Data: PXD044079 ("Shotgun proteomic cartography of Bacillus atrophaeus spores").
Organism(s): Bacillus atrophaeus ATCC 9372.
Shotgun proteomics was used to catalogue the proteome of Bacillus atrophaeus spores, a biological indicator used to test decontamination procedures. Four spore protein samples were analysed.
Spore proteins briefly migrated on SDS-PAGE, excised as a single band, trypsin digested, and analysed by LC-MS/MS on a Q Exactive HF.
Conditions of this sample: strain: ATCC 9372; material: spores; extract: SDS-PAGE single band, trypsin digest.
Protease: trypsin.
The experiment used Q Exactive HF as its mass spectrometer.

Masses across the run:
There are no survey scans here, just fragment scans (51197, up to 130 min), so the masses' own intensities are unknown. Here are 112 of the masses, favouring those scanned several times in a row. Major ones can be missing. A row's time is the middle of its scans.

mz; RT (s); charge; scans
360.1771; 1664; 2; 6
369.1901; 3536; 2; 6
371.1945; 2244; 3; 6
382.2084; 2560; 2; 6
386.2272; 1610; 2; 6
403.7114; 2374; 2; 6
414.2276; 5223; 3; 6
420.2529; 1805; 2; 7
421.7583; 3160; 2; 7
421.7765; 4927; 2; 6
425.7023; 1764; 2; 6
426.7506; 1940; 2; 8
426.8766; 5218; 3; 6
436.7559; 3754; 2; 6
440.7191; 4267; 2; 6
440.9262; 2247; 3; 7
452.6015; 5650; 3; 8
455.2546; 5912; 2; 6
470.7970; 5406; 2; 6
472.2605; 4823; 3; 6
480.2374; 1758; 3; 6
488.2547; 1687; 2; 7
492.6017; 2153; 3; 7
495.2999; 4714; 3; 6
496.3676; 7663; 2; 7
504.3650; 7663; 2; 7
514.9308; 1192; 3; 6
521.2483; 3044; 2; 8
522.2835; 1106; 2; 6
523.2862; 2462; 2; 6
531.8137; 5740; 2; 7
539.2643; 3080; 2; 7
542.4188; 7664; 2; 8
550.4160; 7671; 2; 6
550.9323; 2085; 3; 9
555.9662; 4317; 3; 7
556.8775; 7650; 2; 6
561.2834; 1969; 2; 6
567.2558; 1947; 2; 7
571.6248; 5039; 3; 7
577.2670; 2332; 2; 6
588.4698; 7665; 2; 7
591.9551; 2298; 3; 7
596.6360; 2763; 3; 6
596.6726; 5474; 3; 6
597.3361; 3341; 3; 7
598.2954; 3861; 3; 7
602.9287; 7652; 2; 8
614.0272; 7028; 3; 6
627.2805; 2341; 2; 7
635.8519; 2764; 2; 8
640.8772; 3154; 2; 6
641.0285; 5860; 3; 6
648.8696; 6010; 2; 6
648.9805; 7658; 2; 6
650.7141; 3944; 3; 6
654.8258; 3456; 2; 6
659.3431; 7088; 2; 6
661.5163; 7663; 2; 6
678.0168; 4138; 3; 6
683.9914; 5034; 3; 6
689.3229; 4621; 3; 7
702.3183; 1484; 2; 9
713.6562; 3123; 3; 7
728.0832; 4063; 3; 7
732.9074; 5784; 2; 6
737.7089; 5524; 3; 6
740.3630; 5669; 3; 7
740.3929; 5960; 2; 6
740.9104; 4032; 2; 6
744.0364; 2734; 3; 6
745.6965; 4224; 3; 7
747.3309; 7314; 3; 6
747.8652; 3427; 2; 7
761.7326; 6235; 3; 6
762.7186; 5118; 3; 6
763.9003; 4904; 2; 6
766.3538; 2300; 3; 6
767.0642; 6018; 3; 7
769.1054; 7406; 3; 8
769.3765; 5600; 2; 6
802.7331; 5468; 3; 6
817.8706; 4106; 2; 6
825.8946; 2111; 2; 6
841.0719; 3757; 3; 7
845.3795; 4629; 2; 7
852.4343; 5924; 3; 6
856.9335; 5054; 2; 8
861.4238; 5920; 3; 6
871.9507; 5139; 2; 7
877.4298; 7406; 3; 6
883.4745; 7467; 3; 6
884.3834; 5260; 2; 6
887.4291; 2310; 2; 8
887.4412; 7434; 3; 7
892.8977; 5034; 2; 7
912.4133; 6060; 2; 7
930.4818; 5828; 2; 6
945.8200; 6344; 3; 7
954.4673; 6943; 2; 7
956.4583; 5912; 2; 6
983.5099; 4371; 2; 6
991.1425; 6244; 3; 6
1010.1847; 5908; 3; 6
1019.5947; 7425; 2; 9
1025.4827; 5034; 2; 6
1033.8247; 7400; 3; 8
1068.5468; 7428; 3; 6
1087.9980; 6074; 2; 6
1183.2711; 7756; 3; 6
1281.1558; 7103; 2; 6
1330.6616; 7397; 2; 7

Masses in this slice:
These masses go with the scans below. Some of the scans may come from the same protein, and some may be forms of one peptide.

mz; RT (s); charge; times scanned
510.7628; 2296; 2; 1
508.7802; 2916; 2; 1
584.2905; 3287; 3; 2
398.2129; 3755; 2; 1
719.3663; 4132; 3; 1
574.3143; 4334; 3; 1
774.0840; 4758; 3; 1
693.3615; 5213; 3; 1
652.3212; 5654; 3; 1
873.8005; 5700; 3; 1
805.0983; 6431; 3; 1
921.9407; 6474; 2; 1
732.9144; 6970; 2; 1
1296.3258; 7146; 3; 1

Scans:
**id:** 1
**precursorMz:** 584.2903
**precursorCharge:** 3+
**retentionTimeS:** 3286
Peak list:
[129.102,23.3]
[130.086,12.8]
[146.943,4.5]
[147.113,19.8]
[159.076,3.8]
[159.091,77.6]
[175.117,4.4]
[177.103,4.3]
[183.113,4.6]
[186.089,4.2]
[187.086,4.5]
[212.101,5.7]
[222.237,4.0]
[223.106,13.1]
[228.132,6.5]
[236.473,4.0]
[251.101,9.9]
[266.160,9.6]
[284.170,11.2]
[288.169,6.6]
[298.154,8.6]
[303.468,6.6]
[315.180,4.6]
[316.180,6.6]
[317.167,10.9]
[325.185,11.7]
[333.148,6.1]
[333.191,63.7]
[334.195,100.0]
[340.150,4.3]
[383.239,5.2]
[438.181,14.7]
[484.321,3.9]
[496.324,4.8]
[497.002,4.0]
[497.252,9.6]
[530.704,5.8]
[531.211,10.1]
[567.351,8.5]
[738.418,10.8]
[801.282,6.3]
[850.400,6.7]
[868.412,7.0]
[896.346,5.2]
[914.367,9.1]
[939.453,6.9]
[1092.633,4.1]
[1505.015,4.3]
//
First choice: NDM(ox)AHESLVNQLVHK [90%]
Protein: Pseudouridine synthase (BATR1942_05525, A0ABM5LW04)
Assignments: 147.11 y(1), 284.17 y(2), 383.24 y(3), 496.32 y(4), 738.42 y(6), 801.28 b(7), 914.37 b(8), 129.10 y(1)-H2O, 130.09 y(1)-NH3, 266.16 y(2)-H2O, 896.35 b(8)-H2O

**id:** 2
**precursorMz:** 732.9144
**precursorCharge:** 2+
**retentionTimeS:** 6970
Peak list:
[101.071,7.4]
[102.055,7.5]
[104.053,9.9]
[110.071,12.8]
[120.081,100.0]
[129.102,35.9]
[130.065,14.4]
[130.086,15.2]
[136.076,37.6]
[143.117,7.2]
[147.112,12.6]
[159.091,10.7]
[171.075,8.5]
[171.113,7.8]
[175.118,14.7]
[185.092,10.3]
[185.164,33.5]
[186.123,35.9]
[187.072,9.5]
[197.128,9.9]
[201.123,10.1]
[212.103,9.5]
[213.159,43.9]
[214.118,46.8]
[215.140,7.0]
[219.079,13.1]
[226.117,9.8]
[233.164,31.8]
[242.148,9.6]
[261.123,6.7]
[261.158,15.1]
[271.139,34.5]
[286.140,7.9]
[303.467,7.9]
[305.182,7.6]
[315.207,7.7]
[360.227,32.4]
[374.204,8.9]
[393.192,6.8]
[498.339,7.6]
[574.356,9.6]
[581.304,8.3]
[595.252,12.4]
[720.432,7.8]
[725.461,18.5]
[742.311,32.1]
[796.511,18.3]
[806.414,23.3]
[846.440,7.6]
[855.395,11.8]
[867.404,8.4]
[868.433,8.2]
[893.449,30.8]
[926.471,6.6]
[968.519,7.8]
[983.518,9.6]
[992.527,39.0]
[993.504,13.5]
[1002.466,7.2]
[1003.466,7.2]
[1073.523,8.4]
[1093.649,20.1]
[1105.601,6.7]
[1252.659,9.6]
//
First choice: LVFIVSPQWFTK [99%]
Protein: Protein DltD (BATR1942_17225, A0ABM5M2B4)
Assignments: 147.11 y(1), 581.30 y(4), 806.41 y(6), 893.45 y(7), 1105.60 y(9), 1252.66 y(10), 213.16 b(2), 360.23 b(3), 129.10 y(1)-H2O, 130.09 y(1)-NH3, 185.16 a(2), 101.07 imm Q, 120.08 imm F, 159.09 imm W

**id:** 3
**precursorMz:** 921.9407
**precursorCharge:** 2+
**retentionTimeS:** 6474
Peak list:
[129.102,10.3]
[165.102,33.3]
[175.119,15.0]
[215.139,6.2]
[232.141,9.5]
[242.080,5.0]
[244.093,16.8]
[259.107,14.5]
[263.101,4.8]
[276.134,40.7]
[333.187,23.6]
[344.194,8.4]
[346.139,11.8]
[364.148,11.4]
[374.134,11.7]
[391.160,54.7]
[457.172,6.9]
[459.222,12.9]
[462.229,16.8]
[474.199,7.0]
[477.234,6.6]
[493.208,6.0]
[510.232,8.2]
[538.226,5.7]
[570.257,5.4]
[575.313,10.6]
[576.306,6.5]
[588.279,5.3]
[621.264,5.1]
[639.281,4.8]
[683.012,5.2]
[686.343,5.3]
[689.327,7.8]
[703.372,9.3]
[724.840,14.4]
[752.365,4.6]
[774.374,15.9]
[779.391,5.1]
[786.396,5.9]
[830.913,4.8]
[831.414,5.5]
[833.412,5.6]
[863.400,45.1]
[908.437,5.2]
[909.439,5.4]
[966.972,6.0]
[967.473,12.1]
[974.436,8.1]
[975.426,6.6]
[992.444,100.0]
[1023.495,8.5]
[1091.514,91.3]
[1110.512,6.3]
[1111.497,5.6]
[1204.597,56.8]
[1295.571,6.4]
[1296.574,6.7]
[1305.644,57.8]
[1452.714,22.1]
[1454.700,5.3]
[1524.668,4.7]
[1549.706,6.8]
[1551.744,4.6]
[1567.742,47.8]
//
First choice: FQDFTLVEC(cam)QLETGR [99%]
Protein: Pseudouridine synthase (BATR1942_05525, A0ABM5LW04)
Assignments: 175.12 y(1), 232.14 y(2), 333.19 y(3), 462.23 y(4), 575.31 y(5), 703.37 y(6), 863.40 y(7), 992.44 y(8), 1091.51 y(9), 1204.60 y(10), 1305.64 y(11), 1452.71 y(12), 1567.74 y(13), 276.13 b(2), 391.16 b(3), 538.23 b(4), 639.28 b(5), 752.37 b(6), 686.34 y(6)-NH3, 974.44 y(8)-H2O, 975.43 y(8)-NH3, 259.11 b(2)-NH3, 374.13 b(3)-NH3, 621.26 b(5)-H2O, 833.41 b(7)-H2O, 510.23 a(4), 215.14 int TL, 244.09 int QD, 263.10 int DF, 346.14 int DFT-H2O, 364.15 int DFT, 477.23 int DFTL

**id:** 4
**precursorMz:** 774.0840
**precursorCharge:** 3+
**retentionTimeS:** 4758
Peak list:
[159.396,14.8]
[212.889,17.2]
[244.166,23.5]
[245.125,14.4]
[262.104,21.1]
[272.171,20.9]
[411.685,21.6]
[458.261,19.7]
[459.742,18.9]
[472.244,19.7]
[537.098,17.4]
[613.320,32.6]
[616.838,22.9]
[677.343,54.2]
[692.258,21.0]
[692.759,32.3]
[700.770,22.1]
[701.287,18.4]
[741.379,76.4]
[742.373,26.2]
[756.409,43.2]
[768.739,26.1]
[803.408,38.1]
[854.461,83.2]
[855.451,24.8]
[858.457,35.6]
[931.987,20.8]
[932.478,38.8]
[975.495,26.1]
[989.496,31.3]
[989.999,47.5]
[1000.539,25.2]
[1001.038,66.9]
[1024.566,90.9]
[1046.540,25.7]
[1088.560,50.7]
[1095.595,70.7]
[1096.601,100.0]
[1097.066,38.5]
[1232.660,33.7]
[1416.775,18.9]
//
First choice: KTIDFNGQALHAGILGFQHPR [99%]
Protein: Pseudouridine synthase (BATR1942_05525, A0ABM5LW04)
Assignments: 272.17 y(2), 741.38 y(6), 854.46 y(7), 1024.57 y(9), 1095.60 y(10), 1232.66 y(11), 616.84 y(11)++, 1416.78 y(13), 858.46 y(16)++, 931.99 y(17)++, 989.50 y(18)++, 458.26 b(4), 975.50 b(9), 1088.56 b(10), 613.32 b(11)++, 677.34 b(13)++, 990.00 y(18)++ isotope

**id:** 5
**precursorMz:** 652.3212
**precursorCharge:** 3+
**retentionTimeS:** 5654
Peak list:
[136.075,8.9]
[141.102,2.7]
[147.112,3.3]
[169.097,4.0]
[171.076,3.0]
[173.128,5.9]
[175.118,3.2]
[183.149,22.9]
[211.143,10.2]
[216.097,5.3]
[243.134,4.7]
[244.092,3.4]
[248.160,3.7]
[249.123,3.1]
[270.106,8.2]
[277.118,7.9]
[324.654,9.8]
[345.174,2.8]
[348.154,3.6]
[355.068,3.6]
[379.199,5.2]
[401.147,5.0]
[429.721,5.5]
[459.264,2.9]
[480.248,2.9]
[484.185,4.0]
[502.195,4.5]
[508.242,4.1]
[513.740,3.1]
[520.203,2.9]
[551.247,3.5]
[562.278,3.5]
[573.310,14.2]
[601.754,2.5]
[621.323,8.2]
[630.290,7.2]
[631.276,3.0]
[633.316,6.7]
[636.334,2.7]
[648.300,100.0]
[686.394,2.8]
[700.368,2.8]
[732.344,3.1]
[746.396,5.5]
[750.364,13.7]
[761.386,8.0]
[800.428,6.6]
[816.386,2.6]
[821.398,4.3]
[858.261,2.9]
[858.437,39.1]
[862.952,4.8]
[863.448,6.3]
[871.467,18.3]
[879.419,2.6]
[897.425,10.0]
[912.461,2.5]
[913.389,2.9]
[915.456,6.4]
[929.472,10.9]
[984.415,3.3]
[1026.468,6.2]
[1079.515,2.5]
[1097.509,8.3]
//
First choice: TDKYIEFEAPLPGDMTK [99%]
Protein: Pseudouridine synthase (BATR1942_05525, A0ABM5LW04)
Assignments: 147.11 y(1), 248.16 y(2), 379.20 y(3), 551.25 y(5), 648.30 y(6), 324.65 y(6)++, 761.39 y(7), 858.44 y(8), 429.72 y(8)++, 929.47 y(9), 345.17 b(3), 508.24 b(4), 621.32 b(5), 750.36 b(6), 897.43 b(7), 1026.47 b(8), 513.74 b(8)++, 1097.51 b(9), 630.29 y(6)-H2O, 631.28 y(6)-NH3, 732.34 b(6)-H2O, 879.42 b(7)-H2O, 141.10 int AP-CO, 169.10 int AP, 183.15 int PL-CO, 211.14 int PL, 243.13 int IE, 249.12 int EF-CO, 270.11 int PGD, 277.12 int EF, 348.15 int FEA, 401.15 int PGDM, 502.20 int PGDMT, 136.08 imm Y

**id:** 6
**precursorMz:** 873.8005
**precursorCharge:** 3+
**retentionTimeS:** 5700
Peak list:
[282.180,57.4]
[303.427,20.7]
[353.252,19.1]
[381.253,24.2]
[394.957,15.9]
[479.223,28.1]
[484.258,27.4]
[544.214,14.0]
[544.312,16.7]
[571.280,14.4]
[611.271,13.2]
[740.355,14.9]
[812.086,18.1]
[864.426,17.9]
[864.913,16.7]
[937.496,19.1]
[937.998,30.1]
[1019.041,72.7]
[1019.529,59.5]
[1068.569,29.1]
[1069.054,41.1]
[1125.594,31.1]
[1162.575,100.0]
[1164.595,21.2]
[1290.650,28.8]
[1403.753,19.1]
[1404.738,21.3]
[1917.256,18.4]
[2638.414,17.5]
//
First choice: MAPALVYGNTVVIKPATETAITC(cam)AK [90%]
Protein: 2,5-dioxovalerate dehydrogenase (Alpha-ketoglutaric semialdehyde dehydrogenase) (BATR1942_19880, A0ABM5M3S3)
Assignments: 479.22 y(4), 1162.58 y(11), 1290.65 y(12), 1403.75 y(13), 937.50 y(18)++, 1019.04 y(19)++, 1068.57 y(20)++, 484.26 b(5), 282.18 int PAL, 544.31 int PALVY, 938.00 y(18)++ isotope

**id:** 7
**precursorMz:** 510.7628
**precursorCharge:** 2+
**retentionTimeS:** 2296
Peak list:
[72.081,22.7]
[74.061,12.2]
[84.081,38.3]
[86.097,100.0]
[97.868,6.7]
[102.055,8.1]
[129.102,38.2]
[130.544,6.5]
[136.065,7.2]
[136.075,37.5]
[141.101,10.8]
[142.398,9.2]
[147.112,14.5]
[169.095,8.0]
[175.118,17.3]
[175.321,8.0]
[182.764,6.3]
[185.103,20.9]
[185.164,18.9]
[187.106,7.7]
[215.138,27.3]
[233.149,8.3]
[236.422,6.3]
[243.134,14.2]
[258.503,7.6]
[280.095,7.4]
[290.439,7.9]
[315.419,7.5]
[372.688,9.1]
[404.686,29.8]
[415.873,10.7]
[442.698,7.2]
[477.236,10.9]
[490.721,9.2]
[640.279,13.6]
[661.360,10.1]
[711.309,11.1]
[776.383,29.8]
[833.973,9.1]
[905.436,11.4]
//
First choice: unknown

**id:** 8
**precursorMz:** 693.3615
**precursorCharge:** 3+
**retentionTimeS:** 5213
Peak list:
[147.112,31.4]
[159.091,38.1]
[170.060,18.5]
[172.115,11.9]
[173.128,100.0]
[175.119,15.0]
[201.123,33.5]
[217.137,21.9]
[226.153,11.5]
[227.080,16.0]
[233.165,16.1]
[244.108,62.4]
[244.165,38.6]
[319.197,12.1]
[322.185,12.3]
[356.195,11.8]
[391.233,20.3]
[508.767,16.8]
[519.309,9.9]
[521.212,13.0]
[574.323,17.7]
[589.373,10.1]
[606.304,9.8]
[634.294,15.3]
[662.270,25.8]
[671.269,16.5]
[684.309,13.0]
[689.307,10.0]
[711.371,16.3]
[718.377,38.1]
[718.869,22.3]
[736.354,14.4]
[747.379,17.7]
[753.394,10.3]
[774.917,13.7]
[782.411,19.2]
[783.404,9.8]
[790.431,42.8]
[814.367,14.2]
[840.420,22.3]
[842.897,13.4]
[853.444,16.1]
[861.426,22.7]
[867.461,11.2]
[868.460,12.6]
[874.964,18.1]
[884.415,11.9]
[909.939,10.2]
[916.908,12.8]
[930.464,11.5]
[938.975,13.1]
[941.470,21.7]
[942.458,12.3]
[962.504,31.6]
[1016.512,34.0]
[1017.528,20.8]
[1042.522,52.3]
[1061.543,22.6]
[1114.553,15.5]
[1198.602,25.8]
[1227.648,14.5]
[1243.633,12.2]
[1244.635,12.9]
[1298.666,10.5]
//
First choice: GGSQSLIHAINFAAHADQLK [99%]
Protein: Protein DltD (BATR1942_17225, A0ABM5M2B4)
Assignments: 147.11 y(1), 574.32 y(5), 711.37 y(6), 356.20 y(6)++, 782.41 y(7), 853.44 y(8), 1114.55 y(10), 1227.65 y(11), 1298.67 y(12), 718.38 y(13)++, 774.92 y(14)++, 874.96 y(16)++, 909.94 b(18)++, 1061.54 b(11)-NH3
Another precursor seems to contribute: WGVTTSQAYFPK (2+, m/z 692.85): 244.11 b(2), 244.17 y(2), 391.23 y(3), 840.42 y(7), 941.47 y(8), 1198.60 y(11)

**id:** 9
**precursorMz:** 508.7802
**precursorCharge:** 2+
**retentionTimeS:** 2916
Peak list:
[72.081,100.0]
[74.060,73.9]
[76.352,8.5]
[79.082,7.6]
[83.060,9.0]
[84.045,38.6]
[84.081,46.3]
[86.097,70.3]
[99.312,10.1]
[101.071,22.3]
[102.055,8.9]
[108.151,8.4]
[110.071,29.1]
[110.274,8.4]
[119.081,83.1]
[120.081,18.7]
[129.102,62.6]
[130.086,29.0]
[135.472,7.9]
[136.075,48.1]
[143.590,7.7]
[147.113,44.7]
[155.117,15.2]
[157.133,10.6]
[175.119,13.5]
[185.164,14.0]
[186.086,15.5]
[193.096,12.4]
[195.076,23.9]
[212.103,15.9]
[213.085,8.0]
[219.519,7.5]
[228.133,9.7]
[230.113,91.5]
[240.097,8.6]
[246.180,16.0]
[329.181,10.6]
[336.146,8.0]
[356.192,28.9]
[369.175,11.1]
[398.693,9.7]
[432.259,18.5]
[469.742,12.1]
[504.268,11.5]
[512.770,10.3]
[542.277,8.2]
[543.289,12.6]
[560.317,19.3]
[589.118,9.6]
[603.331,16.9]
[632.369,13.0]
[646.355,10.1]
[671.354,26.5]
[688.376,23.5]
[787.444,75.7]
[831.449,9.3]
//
First choice: TQVQQWVK [99%]
Protein: Pseudouridine synthase (BATR1942_05525, A0ABM5LW04)
Assignments: 147.11 y(1), 246.18 y(2), 432.26 y(3), 560.32 y(4), 688.38 y(5), 787.44 y(6), 230.11 b(2), 329.18 b(3), 129.10 y(1)-H2O, 130.09 y(1)-NH3, 543.29 y(4)-NH3, 671.35 y(5)-NH3, 212.10 b(2)-H2O, 213.09 b(2)-NH3, 74.06 a(1), 228.13 int QV, 356.19 int QVQ, 72.08 imm V, 84.05 imm Q-NH3, 84.08 imm K-NH3, 101.07 imm Q

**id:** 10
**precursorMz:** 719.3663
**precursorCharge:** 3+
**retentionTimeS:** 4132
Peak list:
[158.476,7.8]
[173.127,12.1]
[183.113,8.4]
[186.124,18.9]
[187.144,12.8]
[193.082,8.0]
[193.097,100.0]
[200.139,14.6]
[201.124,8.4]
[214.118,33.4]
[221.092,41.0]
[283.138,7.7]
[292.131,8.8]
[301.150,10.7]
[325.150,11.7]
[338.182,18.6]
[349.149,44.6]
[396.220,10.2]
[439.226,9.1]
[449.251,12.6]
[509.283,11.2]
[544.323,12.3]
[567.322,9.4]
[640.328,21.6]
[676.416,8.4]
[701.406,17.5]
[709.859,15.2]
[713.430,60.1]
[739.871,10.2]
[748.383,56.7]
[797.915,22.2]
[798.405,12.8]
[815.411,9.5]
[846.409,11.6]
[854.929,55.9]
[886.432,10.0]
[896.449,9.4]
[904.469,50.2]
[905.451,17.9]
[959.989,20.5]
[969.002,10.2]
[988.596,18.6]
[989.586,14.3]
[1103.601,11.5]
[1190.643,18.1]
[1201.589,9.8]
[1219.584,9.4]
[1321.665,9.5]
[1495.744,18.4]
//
First choice: GYQVNVSSMSDFKPNNLKK [99%]
Protein: Sulfite reductase (Flavoprotein alpha-subunit) (BATR1942_14675, A0ABM5M1E1)
Assignments: 713.43 y(6), 988.60 y(8), 1103.60 y(9), 1190.64 y(10), 1495.74 y(13), 748.38 y(13)++, 797.92 y(14)++, 854.93 y(15)++, 904.47 y(16)++, 221.09 b(2), 349.15 b(3), 739.87 y(13)-NH3++, 846.41 y(15)-NH3++, 959.99 y(17)-NH3++, 193.10 a(2), 186.12 int VN-CO, 214.12 int VN, 283.14 int NVS-H2O, 301.15 int NVS, 439.23 int PNNL, 567.32 int PNNLK

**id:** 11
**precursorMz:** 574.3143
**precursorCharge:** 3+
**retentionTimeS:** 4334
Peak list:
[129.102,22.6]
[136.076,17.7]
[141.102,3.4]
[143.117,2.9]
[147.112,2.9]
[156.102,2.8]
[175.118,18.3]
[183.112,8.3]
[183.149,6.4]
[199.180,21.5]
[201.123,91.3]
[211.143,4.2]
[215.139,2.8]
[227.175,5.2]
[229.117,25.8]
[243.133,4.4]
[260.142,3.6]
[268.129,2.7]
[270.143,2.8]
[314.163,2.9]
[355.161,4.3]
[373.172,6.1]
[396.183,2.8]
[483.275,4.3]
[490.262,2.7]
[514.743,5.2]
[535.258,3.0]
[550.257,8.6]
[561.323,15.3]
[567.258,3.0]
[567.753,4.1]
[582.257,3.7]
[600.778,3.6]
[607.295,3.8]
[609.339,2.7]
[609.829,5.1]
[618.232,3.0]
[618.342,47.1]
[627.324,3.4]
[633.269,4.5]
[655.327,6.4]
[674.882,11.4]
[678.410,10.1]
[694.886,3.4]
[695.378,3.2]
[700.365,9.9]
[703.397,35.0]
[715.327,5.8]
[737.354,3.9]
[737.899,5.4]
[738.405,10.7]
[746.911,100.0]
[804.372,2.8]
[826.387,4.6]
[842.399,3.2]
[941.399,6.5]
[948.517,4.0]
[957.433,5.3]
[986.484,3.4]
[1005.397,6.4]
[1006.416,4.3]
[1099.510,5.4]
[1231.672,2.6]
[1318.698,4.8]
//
First choice: DLSGINGVMRPGIVHR [99%]
Protein: Pseudouridine synthase (BATR1942_05525, A0ABM5LW04)
Assignments: 175.12 y(1), 678.41 y(6), 483.28 y(8)++, 561.32 y(10)++, 618.34 y(11)++, 674.88 y(12)++, 703.40 y(13)++, 746.91 y(14)++, 229.12 b(2), 373.17 b(4), 948.52 y(8)-NH3, 609.83 y(11)-NH3++, 694.89 y(13)-NH3++, 737.90 y(14)-H2O++, 738.41 y(14)-NH3++, 355.16 b(4)-H2O, 201.12 a(2)

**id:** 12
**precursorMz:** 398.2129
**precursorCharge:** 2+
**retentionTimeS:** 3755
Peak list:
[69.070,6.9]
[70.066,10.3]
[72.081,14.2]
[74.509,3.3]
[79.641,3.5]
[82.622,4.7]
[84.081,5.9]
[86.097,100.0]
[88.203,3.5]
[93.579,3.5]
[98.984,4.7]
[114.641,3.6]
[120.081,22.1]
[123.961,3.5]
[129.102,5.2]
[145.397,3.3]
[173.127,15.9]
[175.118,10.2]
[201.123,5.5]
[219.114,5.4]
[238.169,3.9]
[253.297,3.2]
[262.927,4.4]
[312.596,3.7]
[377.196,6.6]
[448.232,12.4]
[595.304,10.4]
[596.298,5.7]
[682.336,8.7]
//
First choice: ISFAMAR [99%]
Protein: Amino acid transporter (BATR1942_16745, A0ABM5M2C7)
Assignments: 175.12 y(1), 377.20 y(3), 448.23 y(4), 595.30 y(5), 682.34 y(6), 201.12 b(2), 173.13 a(2), 219.11 int FA, 86.10 imm L/I, 120.08 imm F

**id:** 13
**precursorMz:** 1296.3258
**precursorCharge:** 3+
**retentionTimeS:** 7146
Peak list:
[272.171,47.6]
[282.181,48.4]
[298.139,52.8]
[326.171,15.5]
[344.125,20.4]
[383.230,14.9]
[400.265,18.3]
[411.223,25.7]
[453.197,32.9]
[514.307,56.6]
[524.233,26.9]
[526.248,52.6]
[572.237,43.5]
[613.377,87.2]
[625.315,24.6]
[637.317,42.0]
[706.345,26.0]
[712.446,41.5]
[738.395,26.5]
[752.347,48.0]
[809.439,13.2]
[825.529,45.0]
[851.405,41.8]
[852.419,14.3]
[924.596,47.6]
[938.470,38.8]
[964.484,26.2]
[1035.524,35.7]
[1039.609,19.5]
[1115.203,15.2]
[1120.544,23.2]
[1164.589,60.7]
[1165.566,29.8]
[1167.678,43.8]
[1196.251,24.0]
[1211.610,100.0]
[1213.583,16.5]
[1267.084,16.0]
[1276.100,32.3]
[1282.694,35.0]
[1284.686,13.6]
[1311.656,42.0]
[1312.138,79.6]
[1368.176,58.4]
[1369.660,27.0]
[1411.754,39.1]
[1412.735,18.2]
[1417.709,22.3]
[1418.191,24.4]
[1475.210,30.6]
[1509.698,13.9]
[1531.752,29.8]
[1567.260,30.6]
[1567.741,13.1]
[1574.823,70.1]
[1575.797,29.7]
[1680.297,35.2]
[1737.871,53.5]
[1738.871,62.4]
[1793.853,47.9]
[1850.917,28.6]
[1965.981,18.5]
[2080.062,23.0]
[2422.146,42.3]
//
First choice: VTVPEPEALDVLAEPMDLDIYYEDQDVLVVNKPR picked at isotope +2 [99%]
Protein: Pseudouridine synthase (BATR1942_05525, A0ABM5LW04)
Assignments: 272.17 y(2), 400.27 y(3), 514.31 y(4), 613.38 y(5), 712.45 y(6), 825.53 y(7), 924.60 y(8), 1039.61 y(9), 1167.68 y(10), 1282.69 y(11), 1411.75 y(12), 1574.82 y(13), 1737.87 y(14), 1965.98 y(16), 2422.15 y(20), 1211.61 y(20)++, 1276.10 y(21)++, 1311.66 y(22)++, 1368.18 y(23)++, 1417.71 y(24)++, 1475.21 y(25)++, 1531.75 y(26)++, 1567.26 y(27)++, 282.18 b(3)-H2O, 298.14 int PEA, 326.17 int VPE, 344.13 int PMD, 411.22 int PEAL, 453.20 int PEPE, 524.23 int PEPEA, 526.25 int PEALD, 572.24 int PMDLD, 625.32 int PEALDV, 637.32 int PEPEAL, 1738.87 y(14) isotope

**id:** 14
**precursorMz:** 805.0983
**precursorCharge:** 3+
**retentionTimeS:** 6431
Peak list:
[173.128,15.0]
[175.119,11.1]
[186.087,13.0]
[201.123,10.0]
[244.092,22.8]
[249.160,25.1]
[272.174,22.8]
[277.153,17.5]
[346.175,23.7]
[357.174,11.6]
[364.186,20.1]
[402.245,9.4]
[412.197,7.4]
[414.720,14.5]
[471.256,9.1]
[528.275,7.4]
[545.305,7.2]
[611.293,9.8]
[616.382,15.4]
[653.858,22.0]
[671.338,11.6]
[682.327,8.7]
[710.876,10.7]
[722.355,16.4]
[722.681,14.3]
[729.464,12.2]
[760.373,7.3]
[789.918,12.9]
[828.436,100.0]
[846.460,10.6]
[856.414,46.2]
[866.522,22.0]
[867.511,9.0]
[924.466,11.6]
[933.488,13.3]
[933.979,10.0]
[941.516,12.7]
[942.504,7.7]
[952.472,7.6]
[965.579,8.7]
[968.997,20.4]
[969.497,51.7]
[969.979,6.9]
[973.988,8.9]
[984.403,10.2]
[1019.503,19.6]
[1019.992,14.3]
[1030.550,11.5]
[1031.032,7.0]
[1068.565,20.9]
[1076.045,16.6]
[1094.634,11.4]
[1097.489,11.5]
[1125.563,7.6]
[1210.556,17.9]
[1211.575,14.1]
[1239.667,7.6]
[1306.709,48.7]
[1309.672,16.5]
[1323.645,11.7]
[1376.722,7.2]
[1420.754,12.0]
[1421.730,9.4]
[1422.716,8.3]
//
First choice: LYSIASSLSANPDEVHLTIGAVR [99%]
Protein: Sulfite reductase (Flavoprotein alpha-subunit) (BATR1942_14675, A0ABM5M1E1)
Assignments: 175.12 y(1), 402.25 y(4), 616.38 y(6), 729.46 y(7), 866.52 y(8), 965.58 y(9), 1094.63 y(10), 1306.71 y(12), 653.86 y(12)++, 1420.75 y(13), 710.88 y(13)++, 789.92 y(15)++, 846.46 y(16)++, 933.49 y(18)++, 969.00 y(19)++, 277.15 b(2), 364.19 b(3), 346.18 b(3)-H2O, 249.16 a(2)

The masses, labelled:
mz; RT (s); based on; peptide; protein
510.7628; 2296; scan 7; no label; -
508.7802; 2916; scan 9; TQVQQWVK; Pseudouridine synthase (A0ABM5LW04)
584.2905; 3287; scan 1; NDM(ox)AHESLVNQLVHK; Pseudouridine synthase (A0ABM5LW04)
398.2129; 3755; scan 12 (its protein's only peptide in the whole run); ISFAMAR; Amino acid transporter (A0ABM5M2C7) (rests on one peptide)
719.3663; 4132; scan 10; GYQVNVSSMSDFKPNNLKK; Sulfite reductase (Flavoprotein alpha-subunit) (A0ABM5M1E1)
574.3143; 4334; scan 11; DLSGINGVMRPGIVHR; Pseudouridine synthase (A0ABM5LW04)
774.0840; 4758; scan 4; KTIDFNGQALHAGILGFQHPR; Pseudouridine synthase (A0ABM5LW04)
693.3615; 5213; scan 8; GGSQSLIHAINFAAHADQLK; Protein DltD (A0ABM5M2B4)
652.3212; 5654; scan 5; TDKYIEFEAPLPGDMTK; Pseudouridine synthase (A0ABM5LW04)
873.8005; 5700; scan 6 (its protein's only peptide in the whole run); MAPALVYGNTVVIKPATETAITC(cam)AK; 2,5-dioxovalerate dehydrogenase (Alpha-ketoglutaric semialdehyde dehydrogenase) (A0ABM5M3S3) (rests on one peptide)
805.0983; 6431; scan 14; LYSIASSLSANPDEVHLTIGAVR; Sulfite reductase (Flavoprotein alpha-subunit) (A0ABM5M1E1)
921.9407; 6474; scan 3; FQDFTLVEC(cam)QLETGR; Pseudouridine synthase (A0ABM5LW04)
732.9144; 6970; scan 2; LVFIVSPQWFTK; Protein DltD (A0ABM5M2B4)
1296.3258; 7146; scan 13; VTVPEPEALDVLAEPMDLDIYYEDQDVLVVNKPR picked at isotope +2; Pseudouridine synthase (A0ABM5LW04)

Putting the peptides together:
- Scans 1, 3, 4, 5, 9, 11 and 13: 7 peptides of Pseudouridine synthase (BATR1942_05525, A0ABM5LW04). These scans cover residues 31-38, 63-96, 121-136, 150-164, 218-232 and 257-294 of its 303 residues.
- Scans 2 and 8: 2 peptides of Protein DltD (BATR1942_17225, A0ABM5M2B4). These scans cover residues 99-118 and 122-133 of its 392 residues.
- Scans 10 and 14: 2 peptides of Sulfite reductase (Flavoprotein alpha-subunit) (BATR1942_14675, A0ABM5M1E1). These scans cover residues 94-112 and 393-415 of its 605 residues.